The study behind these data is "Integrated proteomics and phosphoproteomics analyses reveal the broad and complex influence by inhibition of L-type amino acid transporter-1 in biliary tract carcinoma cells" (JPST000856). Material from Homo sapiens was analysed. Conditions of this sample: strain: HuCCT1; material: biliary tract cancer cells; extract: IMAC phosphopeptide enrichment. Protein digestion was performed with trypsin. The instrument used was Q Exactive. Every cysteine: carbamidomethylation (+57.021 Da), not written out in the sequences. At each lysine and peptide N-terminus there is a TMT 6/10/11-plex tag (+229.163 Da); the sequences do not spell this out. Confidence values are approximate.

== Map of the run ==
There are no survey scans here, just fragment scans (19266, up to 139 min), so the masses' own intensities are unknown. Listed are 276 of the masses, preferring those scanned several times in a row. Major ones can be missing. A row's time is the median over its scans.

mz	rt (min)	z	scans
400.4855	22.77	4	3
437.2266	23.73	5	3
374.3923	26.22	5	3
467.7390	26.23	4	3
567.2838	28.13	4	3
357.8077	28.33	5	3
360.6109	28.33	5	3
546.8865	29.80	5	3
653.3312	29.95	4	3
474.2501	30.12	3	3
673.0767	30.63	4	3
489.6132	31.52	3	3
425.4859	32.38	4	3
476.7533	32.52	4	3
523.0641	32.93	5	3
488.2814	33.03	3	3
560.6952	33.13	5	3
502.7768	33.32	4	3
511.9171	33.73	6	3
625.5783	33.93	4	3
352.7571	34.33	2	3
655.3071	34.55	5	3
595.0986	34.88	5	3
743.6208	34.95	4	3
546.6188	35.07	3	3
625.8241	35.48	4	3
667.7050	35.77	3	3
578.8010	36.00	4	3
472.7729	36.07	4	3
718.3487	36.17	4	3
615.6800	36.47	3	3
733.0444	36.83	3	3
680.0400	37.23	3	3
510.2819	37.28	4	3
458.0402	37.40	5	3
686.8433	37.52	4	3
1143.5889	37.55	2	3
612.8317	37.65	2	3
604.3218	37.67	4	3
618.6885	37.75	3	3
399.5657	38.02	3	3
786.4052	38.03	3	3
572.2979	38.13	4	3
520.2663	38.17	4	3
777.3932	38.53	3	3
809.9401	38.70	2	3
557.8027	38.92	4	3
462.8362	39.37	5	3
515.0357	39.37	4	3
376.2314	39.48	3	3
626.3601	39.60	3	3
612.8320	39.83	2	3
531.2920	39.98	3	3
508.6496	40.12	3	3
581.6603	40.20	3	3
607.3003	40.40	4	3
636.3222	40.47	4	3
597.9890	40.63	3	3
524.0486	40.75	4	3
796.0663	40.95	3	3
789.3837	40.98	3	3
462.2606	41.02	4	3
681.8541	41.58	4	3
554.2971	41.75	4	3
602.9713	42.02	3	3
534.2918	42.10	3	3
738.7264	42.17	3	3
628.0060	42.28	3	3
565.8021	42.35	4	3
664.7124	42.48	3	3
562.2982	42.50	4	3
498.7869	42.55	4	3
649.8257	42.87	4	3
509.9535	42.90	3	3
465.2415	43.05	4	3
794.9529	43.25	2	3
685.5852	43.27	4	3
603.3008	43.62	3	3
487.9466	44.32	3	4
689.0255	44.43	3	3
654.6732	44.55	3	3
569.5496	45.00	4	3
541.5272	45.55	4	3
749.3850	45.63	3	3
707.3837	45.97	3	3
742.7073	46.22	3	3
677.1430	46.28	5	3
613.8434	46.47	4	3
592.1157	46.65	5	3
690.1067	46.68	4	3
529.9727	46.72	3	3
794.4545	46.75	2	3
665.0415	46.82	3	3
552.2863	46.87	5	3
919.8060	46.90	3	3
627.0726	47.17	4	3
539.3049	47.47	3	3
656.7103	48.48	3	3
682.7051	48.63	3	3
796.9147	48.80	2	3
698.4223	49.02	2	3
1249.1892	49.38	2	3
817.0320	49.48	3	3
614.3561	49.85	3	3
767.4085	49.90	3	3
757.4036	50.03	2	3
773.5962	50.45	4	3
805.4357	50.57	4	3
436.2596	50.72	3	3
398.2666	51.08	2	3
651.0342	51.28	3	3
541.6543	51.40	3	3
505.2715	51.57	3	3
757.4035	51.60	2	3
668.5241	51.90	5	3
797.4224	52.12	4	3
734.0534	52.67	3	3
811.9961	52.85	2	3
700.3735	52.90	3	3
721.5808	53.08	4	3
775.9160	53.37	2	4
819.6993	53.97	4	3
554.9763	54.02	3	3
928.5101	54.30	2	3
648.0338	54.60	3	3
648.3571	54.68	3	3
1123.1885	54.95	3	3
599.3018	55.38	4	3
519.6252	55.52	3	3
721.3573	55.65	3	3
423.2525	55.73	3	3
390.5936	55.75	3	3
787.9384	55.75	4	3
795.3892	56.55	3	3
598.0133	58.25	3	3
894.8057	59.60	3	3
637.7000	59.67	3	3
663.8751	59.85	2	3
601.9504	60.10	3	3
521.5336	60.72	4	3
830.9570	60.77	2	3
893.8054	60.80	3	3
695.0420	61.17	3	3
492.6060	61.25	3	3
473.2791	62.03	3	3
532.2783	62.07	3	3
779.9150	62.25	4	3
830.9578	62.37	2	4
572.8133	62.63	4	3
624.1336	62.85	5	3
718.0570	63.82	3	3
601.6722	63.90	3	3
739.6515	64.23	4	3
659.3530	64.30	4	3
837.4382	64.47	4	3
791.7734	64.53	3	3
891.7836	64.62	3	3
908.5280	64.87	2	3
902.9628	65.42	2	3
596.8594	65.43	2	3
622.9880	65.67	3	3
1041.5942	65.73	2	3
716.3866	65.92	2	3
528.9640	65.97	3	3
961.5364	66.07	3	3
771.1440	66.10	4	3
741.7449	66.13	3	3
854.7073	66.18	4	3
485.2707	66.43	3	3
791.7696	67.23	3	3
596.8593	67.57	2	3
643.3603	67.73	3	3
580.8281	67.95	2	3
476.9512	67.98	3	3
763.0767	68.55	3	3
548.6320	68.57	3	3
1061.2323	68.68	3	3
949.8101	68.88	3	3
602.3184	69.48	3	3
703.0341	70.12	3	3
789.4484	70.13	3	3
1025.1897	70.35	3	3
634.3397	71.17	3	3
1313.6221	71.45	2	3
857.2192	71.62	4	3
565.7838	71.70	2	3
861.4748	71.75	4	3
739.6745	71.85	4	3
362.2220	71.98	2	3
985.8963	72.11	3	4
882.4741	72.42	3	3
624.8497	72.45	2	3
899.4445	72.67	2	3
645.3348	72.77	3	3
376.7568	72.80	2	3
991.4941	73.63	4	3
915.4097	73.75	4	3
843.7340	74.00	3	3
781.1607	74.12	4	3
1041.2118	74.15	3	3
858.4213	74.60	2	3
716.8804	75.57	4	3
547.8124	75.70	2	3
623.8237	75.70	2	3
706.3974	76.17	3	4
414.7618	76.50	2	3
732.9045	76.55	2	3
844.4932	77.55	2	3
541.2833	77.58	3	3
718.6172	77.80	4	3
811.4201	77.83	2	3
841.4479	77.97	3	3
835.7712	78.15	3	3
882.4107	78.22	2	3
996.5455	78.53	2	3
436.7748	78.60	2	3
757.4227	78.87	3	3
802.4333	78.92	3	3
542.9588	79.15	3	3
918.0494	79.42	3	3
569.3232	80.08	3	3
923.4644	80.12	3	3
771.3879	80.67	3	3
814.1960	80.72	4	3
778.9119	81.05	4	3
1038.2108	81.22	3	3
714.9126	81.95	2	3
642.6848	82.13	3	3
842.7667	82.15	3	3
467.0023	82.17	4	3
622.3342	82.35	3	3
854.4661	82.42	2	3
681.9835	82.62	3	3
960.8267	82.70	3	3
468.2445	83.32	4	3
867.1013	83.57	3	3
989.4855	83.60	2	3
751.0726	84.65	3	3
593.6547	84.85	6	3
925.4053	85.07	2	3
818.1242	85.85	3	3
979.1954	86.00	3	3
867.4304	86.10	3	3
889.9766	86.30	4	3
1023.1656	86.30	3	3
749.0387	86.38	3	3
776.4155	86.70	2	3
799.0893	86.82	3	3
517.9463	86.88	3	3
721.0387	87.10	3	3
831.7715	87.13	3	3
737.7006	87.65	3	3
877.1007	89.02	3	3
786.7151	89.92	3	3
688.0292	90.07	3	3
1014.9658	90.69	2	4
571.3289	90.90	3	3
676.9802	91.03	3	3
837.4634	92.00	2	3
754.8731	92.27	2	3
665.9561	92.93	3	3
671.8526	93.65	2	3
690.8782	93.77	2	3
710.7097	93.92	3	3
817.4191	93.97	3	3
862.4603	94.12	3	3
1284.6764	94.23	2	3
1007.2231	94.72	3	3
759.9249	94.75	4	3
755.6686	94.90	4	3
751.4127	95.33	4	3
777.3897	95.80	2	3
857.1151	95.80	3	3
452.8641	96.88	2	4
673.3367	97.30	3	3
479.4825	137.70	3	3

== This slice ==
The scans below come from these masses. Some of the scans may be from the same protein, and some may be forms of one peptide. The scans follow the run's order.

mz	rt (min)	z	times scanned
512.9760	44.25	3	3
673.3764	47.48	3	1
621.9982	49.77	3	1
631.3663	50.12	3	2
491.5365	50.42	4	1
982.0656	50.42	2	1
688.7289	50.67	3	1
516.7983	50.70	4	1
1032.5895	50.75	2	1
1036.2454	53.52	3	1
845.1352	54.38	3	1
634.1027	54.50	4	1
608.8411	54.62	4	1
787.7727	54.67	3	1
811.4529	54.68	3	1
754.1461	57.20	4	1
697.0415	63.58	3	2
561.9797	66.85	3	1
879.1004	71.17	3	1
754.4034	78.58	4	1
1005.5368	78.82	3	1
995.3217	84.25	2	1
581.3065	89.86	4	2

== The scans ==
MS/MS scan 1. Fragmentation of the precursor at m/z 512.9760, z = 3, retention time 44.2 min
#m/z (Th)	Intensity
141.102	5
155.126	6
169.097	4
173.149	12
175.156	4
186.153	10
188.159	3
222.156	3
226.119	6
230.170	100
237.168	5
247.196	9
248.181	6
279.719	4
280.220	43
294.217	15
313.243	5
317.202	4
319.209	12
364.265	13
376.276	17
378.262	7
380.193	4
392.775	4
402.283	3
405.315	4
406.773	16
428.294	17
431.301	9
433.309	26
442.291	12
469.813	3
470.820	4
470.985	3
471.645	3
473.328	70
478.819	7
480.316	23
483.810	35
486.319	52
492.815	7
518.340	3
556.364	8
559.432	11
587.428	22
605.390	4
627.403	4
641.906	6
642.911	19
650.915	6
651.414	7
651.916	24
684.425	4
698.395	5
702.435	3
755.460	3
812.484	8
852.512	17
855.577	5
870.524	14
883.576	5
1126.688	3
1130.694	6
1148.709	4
Likeliest peptide: KPAGAT(ph)PK
Estimated confidence: 0.99
Peak annotations:
230.170 whole tag
473.328 y_2
483.810 b_6-H3PO4++
480.316 prec-H3PO4+++
587.428 b_1
852.512 y_7-H3PO4
376.276 y_1
406.773 b_4++
294.217 b_1++
442.291 b_5++
559.432 a_1
556.364 y_3-H3PO4
378.262 b_3++
226.119 PAG internal
883.576 b_5
237.168 y_2++
855.577 a_5
627.403 y_4-H3PO4
684.425 y_5-H3PO4
755.460 y_6-H3PO4

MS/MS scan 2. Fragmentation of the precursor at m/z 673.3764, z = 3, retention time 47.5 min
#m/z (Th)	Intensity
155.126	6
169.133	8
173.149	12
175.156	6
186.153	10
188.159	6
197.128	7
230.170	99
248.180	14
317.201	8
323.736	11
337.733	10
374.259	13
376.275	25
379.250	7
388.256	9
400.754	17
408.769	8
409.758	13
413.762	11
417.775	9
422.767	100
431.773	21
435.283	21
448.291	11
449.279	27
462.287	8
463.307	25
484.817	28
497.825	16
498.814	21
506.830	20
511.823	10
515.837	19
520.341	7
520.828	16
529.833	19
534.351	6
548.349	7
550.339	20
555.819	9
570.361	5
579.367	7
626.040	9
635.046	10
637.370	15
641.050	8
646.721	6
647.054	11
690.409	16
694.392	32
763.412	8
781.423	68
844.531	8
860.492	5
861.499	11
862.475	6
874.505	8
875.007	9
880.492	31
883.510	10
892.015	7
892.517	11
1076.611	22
Likeliest peptide: SKTS(ph)PVVSGSSSK
Estimated confidence: 0.90
Close rivals: SKT(ph)SPVVSGSSSK, probability 0.10
The doubt is over which residue is modified.
Peak annotations, taking the likeliest candidate:
422.767 b_4-H3PO4++
230.170 whole tag
781.423 y_6
694.392 y_5
880.492 y_7
463.307 y_2
376.275 y_1
1076.611 y_9
550.339 y_3
520.828 b_6-H3PO4++
637.370 y_4
337.733 b_2++
388.256 b_3++
763.412 y_6-H2O
317.201 b_1
844.531 b_4-H3PO4
379.250 b_3-H2O++
862.475 y_7-H2O
570.361 b_7-H3PO4++

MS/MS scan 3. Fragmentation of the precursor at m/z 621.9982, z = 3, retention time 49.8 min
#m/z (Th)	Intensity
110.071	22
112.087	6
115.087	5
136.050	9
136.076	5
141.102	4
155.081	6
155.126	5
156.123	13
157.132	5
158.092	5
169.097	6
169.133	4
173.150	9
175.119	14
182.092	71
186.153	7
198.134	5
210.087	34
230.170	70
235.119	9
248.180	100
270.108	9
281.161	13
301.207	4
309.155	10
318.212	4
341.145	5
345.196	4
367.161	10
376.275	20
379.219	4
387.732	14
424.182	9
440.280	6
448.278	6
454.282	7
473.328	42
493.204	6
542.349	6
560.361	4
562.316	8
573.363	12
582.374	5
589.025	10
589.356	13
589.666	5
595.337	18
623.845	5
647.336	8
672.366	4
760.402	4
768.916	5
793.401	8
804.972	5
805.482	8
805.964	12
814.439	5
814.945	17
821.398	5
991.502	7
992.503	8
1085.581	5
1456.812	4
Likeliest peptide: unidentified

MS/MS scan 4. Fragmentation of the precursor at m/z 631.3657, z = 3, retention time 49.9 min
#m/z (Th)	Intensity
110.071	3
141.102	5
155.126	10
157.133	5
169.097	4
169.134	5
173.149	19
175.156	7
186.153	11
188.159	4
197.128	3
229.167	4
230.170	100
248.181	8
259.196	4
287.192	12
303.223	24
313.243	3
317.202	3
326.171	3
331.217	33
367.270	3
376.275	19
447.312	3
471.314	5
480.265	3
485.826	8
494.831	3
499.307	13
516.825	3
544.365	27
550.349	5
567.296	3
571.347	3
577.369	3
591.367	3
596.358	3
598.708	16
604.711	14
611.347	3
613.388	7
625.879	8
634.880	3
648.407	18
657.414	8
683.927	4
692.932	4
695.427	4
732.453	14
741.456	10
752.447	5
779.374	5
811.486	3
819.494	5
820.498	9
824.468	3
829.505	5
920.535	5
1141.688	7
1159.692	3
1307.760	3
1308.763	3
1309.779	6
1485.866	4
Likeliest peptide: TPAPVEKS(ph)PAK
Estimated confidence: 0.99
Peak annotations:
230.170 whole tag
331.217 b_1
544.365 y_3
303.223 a_1
376.275 y_1
648.407 y_8-H3PO4++
598.708 prec-H3PO4+++
732.453 y_10-H3PO4++
499.307 b_3
485.826 y_5-H3PO4++
625.879 b_8-H3PO4++
613.388 y_4-H3PO4
471.314 a_3
550.349 y_6-H3PO4++
683.927 y_9-H3PO4++
695.427 b_5
447.312 y_2
596.358 b_4
326.171 PVE internal
824.468 b_6
591.367 b_7++

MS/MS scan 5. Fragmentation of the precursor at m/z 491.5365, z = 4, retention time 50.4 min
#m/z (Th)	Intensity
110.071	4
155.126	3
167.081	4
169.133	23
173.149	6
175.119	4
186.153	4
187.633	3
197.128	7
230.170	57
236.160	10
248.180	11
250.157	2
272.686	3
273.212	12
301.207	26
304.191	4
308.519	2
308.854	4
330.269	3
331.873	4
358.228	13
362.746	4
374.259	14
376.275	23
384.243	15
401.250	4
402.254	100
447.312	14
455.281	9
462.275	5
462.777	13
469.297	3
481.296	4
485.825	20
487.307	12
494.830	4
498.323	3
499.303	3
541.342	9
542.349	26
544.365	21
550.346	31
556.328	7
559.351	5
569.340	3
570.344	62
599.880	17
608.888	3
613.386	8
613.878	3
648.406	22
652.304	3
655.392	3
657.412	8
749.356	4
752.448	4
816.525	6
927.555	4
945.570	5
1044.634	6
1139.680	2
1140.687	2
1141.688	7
Relative to scan 4, this peptide measures about 71.04 Da heavier. Shared peaks include that scan's y_1, y_2 and y_3. Moved by the same mass: that scan's b_1 to 402.254 (b_2 here), b_3 to 570.344 (b_4 here).
Likeliest peptide: ATPAPVEKS(ph)PAK
Estimated confidence: 0.99
Peak annotations:
402.254 b_2
570.344 b_4
230.170 whole tag
550.346 y_6-H3PO4++
301.207 b_1
542.349 a_4
376.275 y_1
169.133 PV-CO internal
648.406 y_8-H3PO4++
544.365 y_3
485.825 y_5-H3PO4++
599.880 y_7-H3PO4++
384.243 b_2-H2O
447.312 y_2
374.259 a_2
273.212 a_1
487.307 EK internal
613.386 y_4-H3PO4
197.128 PV internal
481.296 b_3-H2O
272.686 y_3++
469.297 EK-H2O internal
499.303 b_3

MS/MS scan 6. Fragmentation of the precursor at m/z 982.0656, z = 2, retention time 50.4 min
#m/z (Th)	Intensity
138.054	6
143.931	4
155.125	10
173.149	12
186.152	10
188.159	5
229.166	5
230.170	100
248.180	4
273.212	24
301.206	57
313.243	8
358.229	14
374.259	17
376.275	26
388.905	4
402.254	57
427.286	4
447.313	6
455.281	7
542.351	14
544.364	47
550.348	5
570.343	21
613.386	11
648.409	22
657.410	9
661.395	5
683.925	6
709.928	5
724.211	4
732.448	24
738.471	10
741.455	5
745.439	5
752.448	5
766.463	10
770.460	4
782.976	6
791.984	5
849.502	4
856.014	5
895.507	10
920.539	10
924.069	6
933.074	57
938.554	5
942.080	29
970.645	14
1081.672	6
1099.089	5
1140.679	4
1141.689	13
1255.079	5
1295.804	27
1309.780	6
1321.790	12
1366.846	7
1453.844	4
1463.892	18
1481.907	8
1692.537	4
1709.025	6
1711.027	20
The same neutral mass as scan 5, at another charge and at about the same time. The peaks in common include scan 5's b_1, b_2, b_4, y_1, y_2 and y_3.
Likeliest peptide: ATPAPVEKS(ph)PAK
Estimated confidence: 0.99
Peak annotations:
230.170 whole tag
933.074 prec-H3PO4++
402.254 b_2
301.206 b_1
544.364 y_3
1295.804 y_8-H3PO4
376.275 y_1
273.212 a_1
732.448 y_10-H3PO4++
648.409 y_8-H3PO4++
570.343 b_4
1463.892 y_10-H3PO4
374.259 a_2
970.645 y_5-H3PO4
542.351 a_4
1321.790 b_9-H3PO4
613.386 y_4-H3PO4
738.471 a_6
895.507 b_7
766.463 b_6
1366.846 y_9-H3PO4
447.313 y_2
782.976 y_11-H3PO4++
683.925 y_9-H3PO4++
745.439 b_11-H3PO4++
709.928 b_10-H3PO4++
661.395 b_9-H3PO4++
550.348 y_6-H3PO4++

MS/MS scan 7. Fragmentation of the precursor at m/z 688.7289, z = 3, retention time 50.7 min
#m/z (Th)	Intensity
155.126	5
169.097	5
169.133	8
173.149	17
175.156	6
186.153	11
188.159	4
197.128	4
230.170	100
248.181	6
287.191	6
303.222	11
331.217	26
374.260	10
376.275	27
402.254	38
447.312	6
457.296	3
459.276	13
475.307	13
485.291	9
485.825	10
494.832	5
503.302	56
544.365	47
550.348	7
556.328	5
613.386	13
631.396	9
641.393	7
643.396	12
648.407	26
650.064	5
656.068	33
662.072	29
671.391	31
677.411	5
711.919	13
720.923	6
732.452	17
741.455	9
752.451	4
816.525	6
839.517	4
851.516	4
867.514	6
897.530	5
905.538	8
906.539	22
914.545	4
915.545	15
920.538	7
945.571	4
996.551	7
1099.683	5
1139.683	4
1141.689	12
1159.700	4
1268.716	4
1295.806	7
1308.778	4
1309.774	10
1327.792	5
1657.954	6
Against scan 5, the neutral mass is about 101.05 Da heavier. Shared peaks include scan 5's y_1, y_2 and y_3. Shifted by that mass: scan 5's b_1 to 402.254 (b_2 here), b_2 to 503.302 (b_3 here), b_4 to 671.391 (b_5 here).
Likeliest peptide: TATPAPVEKS(ph)PAK
Estimated confidence: 0.99
Peak annotations:
230.170 whole tag
503.302 b_3
544.365 y_3
402.254 b_2
656.068 prec-H3PO4+++
671.391 b_5
376.275 y_1
331.217 b_1
648.407 y_8-H3PO4++
732.452 y_10-H3PO4++
475.307 a_3
711.919 b_10-H3PO4++
613.386 y_4-H3PO4
643.396 a_5
303.222 a_1
374.260 a_2
485.825 y_5-H3PO4++
485.291 b_3-H2O
169.133 PV-CO internal
550.348 y_6-H3PO4++
996.551 b_8
1295.806 y_8-H3PO4
447.312 y_2
867.514 b_7
1099.683 y_6-H3PO4
169.097 PA internal
677.411 b_9++
197.128 PV internal
839.517 a_7
851.516 PAPVEK internal

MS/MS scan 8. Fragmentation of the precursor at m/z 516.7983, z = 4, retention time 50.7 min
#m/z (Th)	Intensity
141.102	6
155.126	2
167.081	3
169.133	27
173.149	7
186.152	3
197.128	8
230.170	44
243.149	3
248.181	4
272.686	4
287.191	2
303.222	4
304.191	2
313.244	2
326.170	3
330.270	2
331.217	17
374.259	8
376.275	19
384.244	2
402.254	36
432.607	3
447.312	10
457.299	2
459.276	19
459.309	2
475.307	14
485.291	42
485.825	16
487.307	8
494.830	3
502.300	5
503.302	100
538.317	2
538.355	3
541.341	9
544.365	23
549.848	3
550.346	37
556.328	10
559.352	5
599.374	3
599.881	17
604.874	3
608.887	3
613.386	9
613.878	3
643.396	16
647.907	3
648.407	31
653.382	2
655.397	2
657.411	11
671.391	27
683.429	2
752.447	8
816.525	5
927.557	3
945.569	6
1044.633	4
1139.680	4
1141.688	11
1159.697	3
The same neutral mass as scan 7, in a different charge state and at about the same time. The peaks in common include that scan's b_1, b_2, b_3, b_5, y_1, y_2 and y_3.
Likeliest peptide: TATPAPVEKS(ph)PAK
Estimated confidence: 0.99
Peak annotations:
503.302 b_3
230.170 whole tag
485.291 b_3-H2O
550.346 y_6-H3PO4++
402.254 b_2
648.407 y_8-H3PO4++
671.391 b_5
169.133 PV-CO internal
544.365 y_3
376.275 y_1
331.217 b_1
599.881 y_7-H3PO4++
485.825 y_5-H3PO4++
643.396 a_5
475.307 a_3
447.312 y_2
613.386 y_4-H3PO4
197.128 PV internal
487.307 EK internal
374.259 a_2
303.222 a_1
272.686 y_3++
326.170 PVE internal
384.244 b_2-H2O
683.429 PVEK internal
653.382 b_5-H2O
459.309 EK-CO internal

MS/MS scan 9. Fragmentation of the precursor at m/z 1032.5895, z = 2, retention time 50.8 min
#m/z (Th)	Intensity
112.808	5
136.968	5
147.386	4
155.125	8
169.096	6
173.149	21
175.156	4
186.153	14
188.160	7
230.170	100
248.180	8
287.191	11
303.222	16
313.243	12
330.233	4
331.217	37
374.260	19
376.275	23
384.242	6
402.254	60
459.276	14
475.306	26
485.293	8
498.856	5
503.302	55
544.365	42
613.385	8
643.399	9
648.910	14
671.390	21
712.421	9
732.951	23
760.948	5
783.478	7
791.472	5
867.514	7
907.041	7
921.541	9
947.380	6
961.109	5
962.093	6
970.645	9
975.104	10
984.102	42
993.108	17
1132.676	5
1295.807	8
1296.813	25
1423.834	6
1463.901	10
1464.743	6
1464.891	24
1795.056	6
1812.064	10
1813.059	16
Same neutral mass as scan 8, in a different charge state and at about the same time. Recurring here: that scan's b_1, b_2, b_3, b_5, y_1 and y_3.
Likeliest peptide: TATPAPVEKS(ph)PAK
Estimated confidence: 0.99
Peak annotations:
230.170 whole tag
402.254 b_2
503.302 b_3
544.365 y_3
331.217 b_1
475.306 a_3
376.275 y_1
671.390 b_5
374.260 a_2
303.222 a_1
1463.901 y_10-H3PO4
643.399 a_5
970.645 y_5-H3PO4
485.293 b_3-H2O
1295.807 y_8-H3PO4
613.385 y_4-H3PO4
867.514 b_7
384.242 b_2-H2O
169.096 PA internal

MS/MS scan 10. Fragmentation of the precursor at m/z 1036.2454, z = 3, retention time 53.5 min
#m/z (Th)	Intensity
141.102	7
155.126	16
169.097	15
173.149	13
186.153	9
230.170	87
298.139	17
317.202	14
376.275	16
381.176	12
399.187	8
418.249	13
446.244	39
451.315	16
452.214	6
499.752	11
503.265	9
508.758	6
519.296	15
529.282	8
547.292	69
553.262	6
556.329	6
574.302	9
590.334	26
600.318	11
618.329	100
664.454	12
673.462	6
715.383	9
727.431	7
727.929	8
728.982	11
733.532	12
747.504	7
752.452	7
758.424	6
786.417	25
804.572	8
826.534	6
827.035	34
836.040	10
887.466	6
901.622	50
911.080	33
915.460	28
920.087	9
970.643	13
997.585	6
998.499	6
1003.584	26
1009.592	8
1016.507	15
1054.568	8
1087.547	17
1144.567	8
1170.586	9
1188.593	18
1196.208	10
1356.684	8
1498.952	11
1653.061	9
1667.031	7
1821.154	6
Likeliest peptide: SETAPAETATPAPVEKS(ph)PAKK
Estimated confidence: 0.99
Peak annotations:
618.329 b_4
230.170 whole tag
547.292 b_3
901.622 y_4
446.244 b_2
827.035 y_9-H3PO4++
911.080 y_11-H3PO4++
915.460 b_7
1003.584 prec-H3PO4+++
590.334 a_4
786.417 b_6
1188.593 b_10
298.139 PAE internal
1087.547 b_9
376.275 y_1
451.315 y_4++
169.097 AP internal
1016.507 b_8
519.296 a_3
317.202 b_1
418.249 a_2
970.643 y_5-H3PO4
733.532 y_2
664.454 y_6-H3PO4++
728.982 y_7-H3PO4++
600.318 b_4-H2O
1196.208 y_17-H3PO4++
1170.586 b_10-H2O
1653.061 y_9-H3PO4
715.383 b_5
399.187 ETAP internal
529.282 b_3-H2O
1054.568 b_17-H3PO4++
1356.684 b_12
804.572 y_3
141.102 AP-CO internal
1821.154 y_11-H3PO4
887.466 a_7
758.424 a_6
998.499 b_8-H2O

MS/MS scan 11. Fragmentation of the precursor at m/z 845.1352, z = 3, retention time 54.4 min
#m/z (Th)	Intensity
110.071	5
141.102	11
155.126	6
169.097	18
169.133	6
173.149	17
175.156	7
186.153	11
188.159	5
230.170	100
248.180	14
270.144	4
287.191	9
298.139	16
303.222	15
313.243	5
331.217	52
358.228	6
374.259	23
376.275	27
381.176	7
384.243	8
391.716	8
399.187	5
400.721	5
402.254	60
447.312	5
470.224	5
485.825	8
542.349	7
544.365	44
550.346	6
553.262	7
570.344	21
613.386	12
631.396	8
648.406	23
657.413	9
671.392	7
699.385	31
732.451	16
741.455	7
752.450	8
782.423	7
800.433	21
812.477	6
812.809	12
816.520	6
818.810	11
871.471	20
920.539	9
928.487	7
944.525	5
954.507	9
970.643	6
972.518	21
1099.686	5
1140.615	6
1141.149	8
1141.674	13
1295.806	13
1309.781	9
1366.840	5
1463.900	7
Against scan 7, the neutral mass is about 469.22 Da heavier. The peaks in common include that scan's b_1, b_2, y_1, y_2 and y_3. Moved by the same mass: that scan's b_3 to 972.518 (b_8 here), b_5 to 1140.615 (b_10 here).
Likeliest peptide: TAPAETATPAPVEKS(ph)PAK
Estimated confidence: 0.99
Peak annotations:
230.170 whole tag
402.254 b_2
331.217 b_1
544.365 y_3
699.385 b_5
376.275 y_1
648.406 y_8-H3PO4++
374.259 a_2
570.344 b_4
972.518 b_8
800.433 b_6
871.471 b_7
169.097 AP internal
298.139 PAE internal
732.451 y_10-H3PO4++
303.222 a_1
1295.806 y_8-H3PO4
812.809 prec-H3PO4+++ isotope
613.386 y_4-H3PO4
141.102 AP-CO internal
954.507 b_8-H2O
485.825 y_5-H3PO4++
384.243 b_2-H2O
782.423 b_6-H2O
1463.900 y_10-H3PO4
542.349 a_4
671.392 a_5
970.643 y_5-H3PO4
550.346 y_6-H3PO4++
812.477 prec-H3PO4+++
1140.615 b_10
944.525 a_8
447.312 y_2
399.187 PAET internal
1099.686 y_6-H3PO4
1366.840 y_9-H3PO4
470.224 PAETA internal
270.144 ATP internal

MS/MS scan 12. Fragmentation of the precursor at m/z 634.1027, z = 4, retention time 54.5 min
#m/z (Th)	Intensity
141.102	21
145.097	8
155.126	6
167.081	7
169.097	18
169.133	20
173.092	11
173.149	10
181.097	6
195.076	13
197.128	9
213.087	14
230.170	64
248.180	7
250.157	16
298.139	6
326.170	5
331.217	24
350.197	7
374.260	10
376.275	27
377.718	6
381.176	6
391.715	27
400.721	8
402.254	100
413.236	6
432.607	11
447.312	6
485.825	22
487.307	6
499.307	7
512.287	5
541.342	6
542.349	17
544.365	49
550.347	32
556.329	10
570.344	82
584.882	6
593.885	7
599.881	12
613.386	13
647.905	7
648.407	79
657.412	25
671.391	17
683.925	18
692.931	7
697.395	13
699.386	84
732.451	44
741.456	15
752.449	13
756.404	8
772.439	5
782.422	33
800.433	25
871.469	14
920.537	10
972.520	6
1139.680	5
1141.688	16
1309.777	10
The same neutral mass as scan 11, at another charge and at about the same time. The peaks in common include scan 11's b_4, b_5, b_6, b_7, b_8, y_1, y_2 and y_3.
Likeliest peptide: TAPAETATPAPVEKS(ph)PAK
Estimated confidence: 0.99
Peak annotations:
402.254 b_2
699.386 b_5
570.344 b_4
648.407 y_8-H3PO4++
230.170 whole tag
544.365 y_3
732.451 y_10-H3PO4++
782.422 b_6-H2O
550.347 y_6-H3PO4++
376.275 y_1
800.433 b_6
331.217 b_1
485.825 y_5-H3PO4++
141.102 AP-CO internal
169.133 PV-CO internal
169.097 AP internal
683.925 y_9-H3PO4++
671.391 a_5
542.349 a_4
871.469 b_7
613.386 y_4-H3PO4
697.395 y_8++
599.881 y_7-H3PO4++
173.092 TA internal
374.260 a_2
197.128 PV internal
145.097 TA-CO internal
499.307 b_3
447.312 y_2
487.307 EK internal
972.520 b_8
298.139 PAE internal
326.170 PVE internal
772.439 y_10-H2O++

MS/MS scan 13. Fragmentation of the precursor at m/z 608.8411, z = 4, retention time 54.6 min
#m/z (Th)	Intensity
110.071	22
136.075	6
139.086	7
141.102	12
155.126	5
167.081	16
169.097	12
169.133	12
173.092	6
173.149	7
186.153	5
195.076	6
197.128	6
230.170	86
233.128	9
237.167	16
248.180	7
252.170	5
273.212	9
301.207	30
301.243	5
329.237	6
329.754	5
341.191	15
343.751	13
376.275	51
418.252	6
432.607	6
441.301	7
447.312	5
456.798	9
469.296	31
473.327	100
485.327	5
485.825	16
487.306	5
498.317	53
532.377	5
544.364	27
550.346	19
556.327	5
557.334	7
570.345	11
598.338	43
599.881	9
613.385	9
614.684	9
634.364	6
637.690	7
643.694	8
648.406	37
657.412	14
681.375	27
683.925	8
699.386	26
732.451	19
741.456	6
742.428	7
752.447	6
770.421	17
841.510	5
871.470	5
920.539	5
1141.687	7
Against scan 12, the neutral mass is about 101.05 Da lighter. Shared peaks include scan 12's y_1, y_2 and y_3. Moved by the same mass: scan 12's b_2 to 301.207 (b_1 here), b_4 to 469.296 (b_3 here), b_5 to 598.338 (b_4 here), b_6 to 699.386 (b_5 here), b_7 to 770.421 (b_6 here).
Likeliest peptide: APAETATPAPVEKS(ph)PAK
Estimated confidence: 0.99
Peak annotations:
230.170 whole tag
376.275 y_1
598.338 b_4
648.406 y_8-H3PO4++
469.296 b_3
301.207 b_1
544.364 y_3
681.375 b_5-H2O
699.386 b_5
550.346 y_6-H3PO4++
732.451 y_10-H3PO4++
770.421 b_6
485.825 y_5-H3PO4++
169.133 PV-CO internal
141.102 PA-CO internal
169.097 PA internal
570.345 a_4
273.212 a_1
599.881 y_7-H3PO4++
613.385 y_4-H3PO4
683.925 y_9-H3PO4++
441.301 a_3
742.428 a_6
173.092 TA internal
197.128 PV internal
487.306 EK internal
871.470 b_7
447.312 y_2

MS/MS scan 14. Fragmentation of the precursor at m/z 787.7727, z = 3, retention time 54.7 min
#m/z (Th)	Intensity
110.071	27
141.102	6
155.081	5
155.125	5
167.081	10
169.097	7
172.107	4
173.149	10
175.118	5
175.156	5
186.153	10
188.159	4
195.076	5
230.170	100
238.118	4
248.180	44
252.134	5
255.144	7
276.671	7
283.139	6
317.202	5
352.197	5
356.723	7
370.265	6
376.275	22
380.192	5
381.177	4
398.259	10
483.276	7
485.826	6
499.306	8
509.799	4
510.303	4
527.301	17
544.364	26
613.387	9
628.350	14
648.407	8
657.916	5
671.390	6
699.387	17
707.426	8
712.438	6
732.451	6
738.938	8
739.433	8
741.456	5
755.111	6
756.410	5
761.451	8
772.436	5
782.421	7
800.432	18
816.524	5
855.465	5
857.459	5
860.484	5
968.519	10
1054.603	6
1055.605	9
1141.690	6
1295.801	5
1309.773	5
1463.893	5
Relative to scan 13, this peptide measures about 71.04 Da lighter. Shared peaks include scan 13's y_1 and y_3. Moved by the same mass: scan 13's b_3 to 398.259 (b_2 here), b_4 to 527.301 (b_3 here), b_5 to 628.350 (b_4 here), b_6 to 699.387 (b_5 here), b_7 to 800.432 (b_6 here).
Likeliest peptide: PAETATPAPVEKS(ph)PAK
Estimated confidence: 0.90
Peak annotations:
230.170 whole tag
544.364 y_3
376.275 y_1
800.432 b_6
527.301 b_3
699.387 b_5
628.350 b_4
968.519 b_8
398.259 b_2
613.387 y_4-H3PO4
499.306 a_3
648.407 y_8-H3PO4++
782.421 b_6-H2O
755.111 prec-H3PO4+++
671.390 a_5
732.451 y_10-H3PO4++
485.826 y_5-H3PO4++
370.265 a_2
1463.893 y_10-H3PO4
1295.801 y_8-H3PO4
860.484 b_13-H3PO4++
772.436 y_10-H2O++

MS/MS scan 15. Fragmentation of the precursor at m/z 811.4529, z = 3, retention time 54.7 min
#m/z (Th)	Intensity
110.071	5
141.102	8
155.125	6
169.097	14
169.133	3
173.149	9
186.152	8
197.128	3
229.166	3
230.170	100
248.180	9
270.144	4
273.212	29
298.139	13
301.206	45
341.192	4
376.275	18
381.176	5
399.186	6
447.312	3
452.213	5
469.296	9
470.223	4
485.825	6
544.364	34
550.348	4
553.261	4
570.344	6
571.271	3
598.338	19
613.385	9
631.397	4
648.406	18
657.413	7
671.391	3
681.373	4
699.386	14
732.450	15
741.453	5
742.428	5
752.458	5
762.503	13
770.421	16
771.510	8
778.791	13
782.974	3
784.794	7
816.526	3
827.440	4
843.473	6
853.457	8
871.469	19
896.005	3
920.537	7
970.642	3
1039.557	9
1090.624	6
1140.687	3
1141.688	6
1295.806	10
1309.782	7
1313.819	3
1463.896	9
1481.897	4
Same neutral mass as scan 13, at another charge and at about the same time. Recurring here: that scan's b_3, b_4, b_5, b_6, b_7, y_1, y_2 and y_3.
Likeliest peptide: APAETATPAPVEKS(ph)PAK
Estimated confidence: 0.99
Peak annotations:
230.170 whole tag
301.206 b_1
544.364 y_3
273.212 a_1
871.469 b_7
598.338 b_4
648.406 y_8-H3PO4++
376.275 y_1
770.421 b_6
732.450 y_10-H3PO4++
169.097 PA internal
699.386 b_5
778.791 prec-H3PO4+++
298.139 PAE internal
1295.806 y_8-H3PO4
1463.896 y_10-H3PO4
469.296 b_3
613.385 y_4-H3PO4
1039.557 b_9
853.457 b_7-H2O
141.102 PA-CO internal
485.825 y_5-H3PO4++
843.473 a_7
570.344 a_4
399.186 PAET internal
742.428 a_6
470.223 PAETA internal
681.373 b_5-H2O
270.144 ATP internal
550.348 y_6-H3PO4++
169.133 PV-CO internal
447.312 y_2
197.128 PV internal
571.271 PAETAT internal
671.391 a_5
970.642 y_5-H3PO4
896.005 b_14-H3PO4++
782.974 y_11-H3PO4++

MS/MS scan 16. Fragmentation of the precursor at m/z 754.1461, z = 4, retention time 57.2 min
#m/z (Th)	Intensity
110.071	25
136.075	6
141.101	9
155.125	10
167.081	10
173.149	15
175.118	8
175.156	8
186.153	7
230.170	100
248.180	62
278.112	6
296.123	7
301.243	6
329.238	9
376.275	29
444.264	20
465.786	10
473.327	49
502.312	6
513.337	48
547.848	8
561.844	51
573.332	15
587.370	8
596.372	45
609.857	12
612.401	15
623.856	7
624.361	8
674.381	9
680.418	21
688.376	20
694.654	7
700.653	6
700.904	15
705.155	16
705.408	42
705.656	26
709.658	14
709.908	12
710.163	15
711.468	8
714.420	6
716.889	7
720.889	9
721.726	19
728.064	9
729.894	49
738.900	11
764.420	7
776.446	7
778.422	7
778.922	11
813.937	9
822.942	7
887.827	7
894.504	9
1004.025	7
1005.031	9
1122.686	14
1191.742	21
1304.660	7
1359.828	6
Likeliest peptide: VDKETNTET(ph)PAPS(ph)PTVVRPK
Estimated confidence: 0.98
Peak annotations:
230.170 whole tag
473.327 y_2
729.894 b_9-H3PO4++
513.337 y_7++
596.372 y_9-H3PO4++
376.275 y_1
680.418 y_11-H3PO4++
1191.742 y_9-H3PO4
688.376 b_8++
444.264 b_2
612.401 y_3-NH3
573.332 b_6++
778.922 b_10-H3PO4++ isotope
465.786 b_4++
720.889 y_11-NH3++
813.937 b_11-H3PO4++
329.238 b_1
711.468 y_4-NH3
624.361 b_7++ isotope
547.848 y_8-H3PO4++
623.856 b_7++
778.422 b_10-H3PO4++
301.243 a_1
1359.828 y_11-H3PO4

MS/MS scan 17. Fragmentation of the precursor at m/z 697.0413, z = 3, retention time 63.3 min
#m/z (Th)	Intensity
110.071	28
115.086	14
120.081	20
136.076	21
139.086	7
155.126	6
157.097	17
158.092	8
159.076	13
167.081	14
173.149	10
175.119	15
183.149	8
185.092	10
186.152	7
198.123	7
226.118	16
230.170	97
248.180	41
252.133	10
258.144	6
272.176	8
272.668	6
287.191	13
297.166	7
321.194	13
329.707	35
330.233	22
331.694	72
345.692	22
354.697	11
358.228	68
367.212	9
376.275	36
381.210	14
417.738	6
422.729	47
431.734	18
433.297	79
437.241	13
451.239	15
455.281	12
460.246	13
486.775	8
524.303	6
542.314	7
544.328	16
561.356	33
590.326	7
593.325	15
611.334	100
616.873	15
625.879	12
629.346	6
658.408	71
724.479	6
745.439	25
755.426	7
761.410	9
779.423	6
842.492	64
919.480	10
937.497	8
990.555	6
Likeliest peptide: GAPSS(ph)PATGVLPSPQGK
Estimated confidence: 0.95
Peak annotations:
611.334 b_5-H3PO4
230.170 whole tag
433.297 y_2
658.408 y_4
358.228 b_2
842.492 y_6
376.275 y_1
329.707 y_4++
561.356 y_3
745.439 y_5
330.233 a_2
157.097 GV internal
544.328 y_3-NH3
226.118 PQ internal
167.081 PS-H2O internal
321.194 y_4-NH3++
287.191 b_1
159.076 TG internal
455.281 b_3
185.092 PS internal
937.497 b_9-H3PO4
542.314 b_4
198.123 PQ-CO internal
272.668 y_3-NH3++
258.144 TGV internal
524.303 b_4-H2O
779.423 b_7-H3PO4

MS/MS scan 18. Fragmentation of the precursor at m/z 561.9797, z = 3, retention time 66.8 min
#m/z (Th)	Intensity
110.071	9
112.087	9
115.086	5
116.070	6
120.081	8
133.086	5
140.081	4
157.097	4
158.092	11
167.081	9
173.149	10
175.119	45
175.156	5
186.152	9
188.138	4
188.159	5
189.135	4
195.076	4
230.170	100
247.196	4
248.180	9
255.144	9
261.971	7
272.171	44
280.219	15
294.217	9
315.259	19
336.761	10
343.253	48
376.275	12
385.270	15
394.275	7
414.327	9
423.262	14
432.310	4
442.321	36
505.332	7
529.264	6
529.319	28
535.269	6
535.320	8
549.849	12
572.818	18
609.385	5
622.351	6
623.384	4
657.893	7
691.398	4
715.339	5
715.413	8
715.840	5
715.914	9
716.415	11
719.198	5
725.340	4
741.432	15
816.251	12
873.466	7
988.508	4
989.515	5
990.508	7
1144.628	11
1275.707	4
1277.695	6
Likeliest peptide: LVPSDKFS(ph)PR
Estimated confidence: 0.99
Peak annotations:
230.170 whole tag
343.253 b_1
175.119 y_1
272.171 y_2
442.321 b_2
529.319 prec-H3PO4+++
315.259 a_1
572.818 y_8-H3PO4++
741.432 b_5
423.262 y_5-H3PO4++
549.849 b_6++
158.092 y_1-NH3
1144.628 y_8-H3PO4
255.144 y_2-NH3
112.087 R-NH3 immonium
414.327 a_2
120.081 F immonium
505.332 KF internal
657.893 b_8-H3PO4++
622.351 y_9-H3PO4++
623.384 b_7++

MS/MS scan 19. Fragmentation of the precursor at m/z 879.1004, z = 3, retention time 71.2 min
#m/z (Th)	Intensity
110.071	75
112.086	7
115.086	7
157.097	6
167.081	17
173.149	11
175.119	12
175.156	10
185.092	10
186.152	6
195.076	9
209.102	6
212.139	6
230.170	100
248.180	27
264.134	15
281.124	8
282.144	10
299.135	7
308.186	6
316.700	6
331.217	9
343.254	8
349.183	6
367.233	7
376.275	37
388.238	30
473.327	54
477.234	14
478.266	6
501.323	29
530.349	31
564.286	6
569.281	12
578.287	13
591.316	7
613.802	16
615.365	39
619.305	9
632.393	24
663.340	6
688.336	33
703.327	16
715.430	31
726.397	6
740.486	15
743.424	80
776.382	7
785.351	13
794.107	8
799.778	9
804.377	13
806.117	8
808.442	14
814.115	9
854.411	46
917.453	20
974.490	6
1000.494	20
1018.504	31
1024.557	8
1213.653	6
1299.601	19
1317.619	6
Likeliest peptide: TGINQPPSLTPSNFPS(ph)PNQSSR
Estimated confidence: 0.85
Close rivals: TGINQPPSLT(ph)PSNFPSPNQSSR, probability 0.05
The doubt is over which residue is modified.
Peak annotations, taking the likeliest candidate:
230.170 whole tag
743.424 b_5
473.327 a_3
854.411 y_8-H3PO4
615.365 b_4
688.336 y_6
715.430 a_5
388.238 b_2
501.323 b_3
1299.601 y_12-H3PO4
264.134 PPS-H2O internal
175.119 y_1
282.144 PPS internal
331.217 b_1
1024.557 b_8
281.124 PSN-H2O internal
299.135 PSN internal
112.086 R-NH3 immonium
349.183 y_3
726.397 b_5-NH3

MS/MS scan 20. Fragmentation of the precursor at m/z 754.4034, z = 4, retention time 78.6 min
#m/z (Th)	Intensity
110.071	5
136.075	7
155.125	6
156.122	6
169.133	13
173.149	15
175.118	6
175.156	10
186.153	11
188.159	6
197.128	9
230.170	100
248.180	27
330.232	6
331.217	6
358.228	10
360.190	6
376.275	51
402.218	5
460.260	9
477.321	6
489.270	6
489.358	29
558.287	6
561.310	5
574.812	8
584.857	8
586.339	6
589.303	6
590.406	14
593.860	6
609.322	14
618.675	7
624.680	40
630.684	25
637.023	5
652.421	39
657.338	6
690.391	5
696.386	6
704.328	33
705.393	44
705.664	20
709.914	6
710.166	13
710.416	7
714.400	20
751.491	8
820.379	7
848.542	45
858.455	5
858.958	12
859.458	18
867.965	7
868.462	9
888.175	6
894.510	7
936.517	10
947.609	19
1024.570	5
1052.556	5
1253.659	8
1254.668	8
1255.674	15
Likeliest peptide: TEEDSKS(ph)IKS(ph)DVPVYLK
Estimated confidence: 0.90
Close rivals: TEEDS(ph)KSIKS(ph)DVPVYLK, probability 0.05
The doubt is over which residue is modified.
Peak annotations, taking the likeliest candidate:
230.170 whole tag
376.275 y_1
848.542 y_5
652.421 y_3
704.328 b_4
489.358 y_2
947.609 y_6
609.322 b_7-H3PO4++
460.260 b_2
751.491 y_4
574.812 b_6++
136.075 Y immonium
360.190 PVY internal
331.217 b_1
589.303 b_3
561.310 a_3

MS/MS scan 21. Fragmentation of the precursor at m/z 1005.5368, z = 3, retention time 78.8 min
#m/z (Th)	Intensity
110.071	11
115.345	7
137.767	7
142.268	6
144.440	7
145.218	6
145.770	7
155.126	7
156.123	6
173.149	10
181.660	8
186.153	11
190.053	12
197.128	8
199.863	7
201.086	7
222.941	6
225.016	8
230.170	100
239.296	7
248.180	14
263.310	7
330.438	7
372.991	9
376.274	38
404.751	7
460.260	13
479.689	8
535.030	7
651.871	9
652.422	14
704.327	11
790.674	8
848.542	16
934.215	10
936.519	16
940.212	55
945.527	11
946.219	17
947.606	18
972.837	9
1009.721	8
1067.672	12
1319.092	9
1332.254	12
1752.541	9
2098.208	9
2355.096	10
Likeliest peptide: TEEDS(ph)KS(ph)IKSDVPVYLK
Estimated confidence: 0.35
Close rivals: TEEDS(ph)KSIKS(ph)DVPVYLK, probability 0.35; TEEDSKS(ph)IKS(ph)DVPVYLK, probability 0.20
The doubt is over which residue is modified.
Peak annotations, taking the likeliest candidate:
230.170 whole tag
376.274 y_1
947.606 y_6
848.542 y_5
652.422 y_3
460.260 b_2
704.327 b_4

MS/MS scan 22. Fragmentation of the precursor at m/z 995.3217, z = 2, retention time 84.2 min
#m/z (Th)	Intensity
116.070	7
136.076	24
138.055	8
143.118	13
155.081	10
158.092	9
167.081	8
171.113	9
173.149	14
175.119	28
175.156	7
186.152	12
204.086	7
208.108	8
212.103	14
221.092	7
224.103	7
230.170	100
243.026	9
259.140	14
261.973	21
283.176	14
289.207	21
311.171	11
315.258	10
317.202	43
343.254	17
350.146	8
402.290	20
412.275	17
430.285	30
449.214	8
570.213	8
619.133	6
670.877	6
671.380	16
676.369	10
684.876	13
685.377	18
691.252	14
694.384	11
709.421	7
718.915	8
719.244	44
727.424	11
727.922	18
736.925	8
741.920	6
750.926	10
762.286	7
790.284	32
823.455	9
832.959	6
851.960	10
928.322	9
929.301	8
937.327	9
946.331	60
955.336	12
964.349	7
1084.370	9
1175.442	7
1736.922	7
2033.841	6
Likeliest peptide: unassigned

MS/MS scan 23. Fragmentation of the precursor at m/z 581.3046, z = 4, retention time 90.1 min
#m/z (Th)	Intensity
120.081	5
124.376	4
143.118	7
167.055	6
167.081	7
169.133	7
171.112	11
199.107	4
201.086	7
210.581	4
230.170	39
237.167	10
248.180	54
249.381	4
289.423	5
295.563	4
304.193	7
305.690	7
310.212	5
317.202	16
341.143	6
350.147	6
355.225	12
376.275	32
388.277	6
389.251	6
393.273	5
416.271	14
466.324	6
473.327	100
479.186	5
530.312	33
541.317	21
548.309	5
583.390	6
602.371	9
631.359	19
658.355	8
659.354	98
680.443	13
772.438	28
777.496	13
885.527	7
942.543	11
Likeliest peptide: SVNEILGLAESS(ph)PNEPK
Estimated confidence: 0.80
Close rivals: SVNEILGLAES(ph)SPNEPK, probability 0.20
The doubt is over which residue is modified.
Peak annotations, taking the likeliest candidate:
473.327 y_2
659.354 b_4
230.170 whole tag
530.312 b_3
376.275 y_1
772.438 b_5
631.359 a_4
317.202 b_1
416.271 b_2
171.112 LG internal
942.543 b_7
237.167 y_2++
602.371 y_3
201.086 AE internal
885.527 b_6
143.118 LG-CO internal
388.277 a_2
341.143 PNE internal

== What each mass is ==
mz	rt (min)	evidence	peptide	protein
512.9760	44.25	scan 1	KPAGAT(ph)PK	H1-5
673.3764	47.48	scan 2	SKTS(ph)PVVSGSSSK (site uncertain)	CEP170
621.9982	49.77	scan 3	unknown	-
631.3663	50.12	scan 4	TPAPVEKS(ph)PAK	H1-5
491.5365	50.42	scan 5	ATPAPVEKS(ph)PAK	H1-5
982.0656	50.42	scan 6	ATPAPVEKS(ph)PAK	H1-5
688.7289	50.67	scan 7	TATPAPVEKS(ph)PAK	H1-5
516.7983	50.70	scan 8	TATPAPVEKS(ph)PAK	H1-5
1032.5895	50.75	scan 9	TATPAPVEKS(ph)PAK	H1-5
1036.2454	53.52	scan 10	SETAPAETATPAPVEKS(ph)PAKK	H1-5
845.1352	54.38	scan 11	TAPAETATPAPVEKS(ph)PAK	H1-5
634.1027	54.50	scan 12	TAPAETATPAPVEKS(ph)PAK	H1-5
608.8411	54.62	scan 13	APAETATPAPVEKS(ph)PAK	H1-5
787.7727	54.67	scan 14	PAETATPAPVEKS(ph)PAK	H1-5
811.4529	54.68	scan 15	APAETATPAPVEKS(ph)PAK	H1-5
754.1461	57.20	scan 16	VDKETNTET(ph)PAPS(ph)PTVVRPK	WWC1 (or a close relative)
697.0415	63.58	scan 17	GAPSS(ph)PATGVLPSPQGK	NUP188
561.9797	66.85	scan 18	LVPSDKFS(ph)PR	CEP170
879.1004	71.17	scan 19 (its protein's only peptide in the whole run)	TGINQPPSLTPSNFPS(ph)PNQSSR (site uncertain)	MAML2 (rests on one peptide)
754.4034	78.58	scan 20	TEEDSKS(ph)IKS(ph)DVPVYLK (site uncertain)	CEP170
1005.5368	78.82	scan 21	TEEDS(ph)KS(ph)IKSDVPVYLK (site uncertain)	CEP170
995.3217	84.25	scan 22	unknown	-
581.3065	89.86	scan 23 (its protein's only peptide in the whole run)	SVNEILGLAESS(ph)PNEPK (site uncertain)	CAAP1 (rests on one peptide)

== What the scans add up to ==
- Scans 1, 4, 5, 6, 7, 8, 9, 10, 11, 12, 13, 14 and 15: 8 peptides of Histone H1.5 (H1-5, P16401). These scans cover residues 2-22 and 133-140 of its 226 residues.
- Scans 2, 18, 20 and 21: 3 peptides of Centrosomal protein of 170 kDa (CEP170, Q5SW79). These scans cover residues 350-366, 1076-1088 and 1191-1200 of its 1584 residues.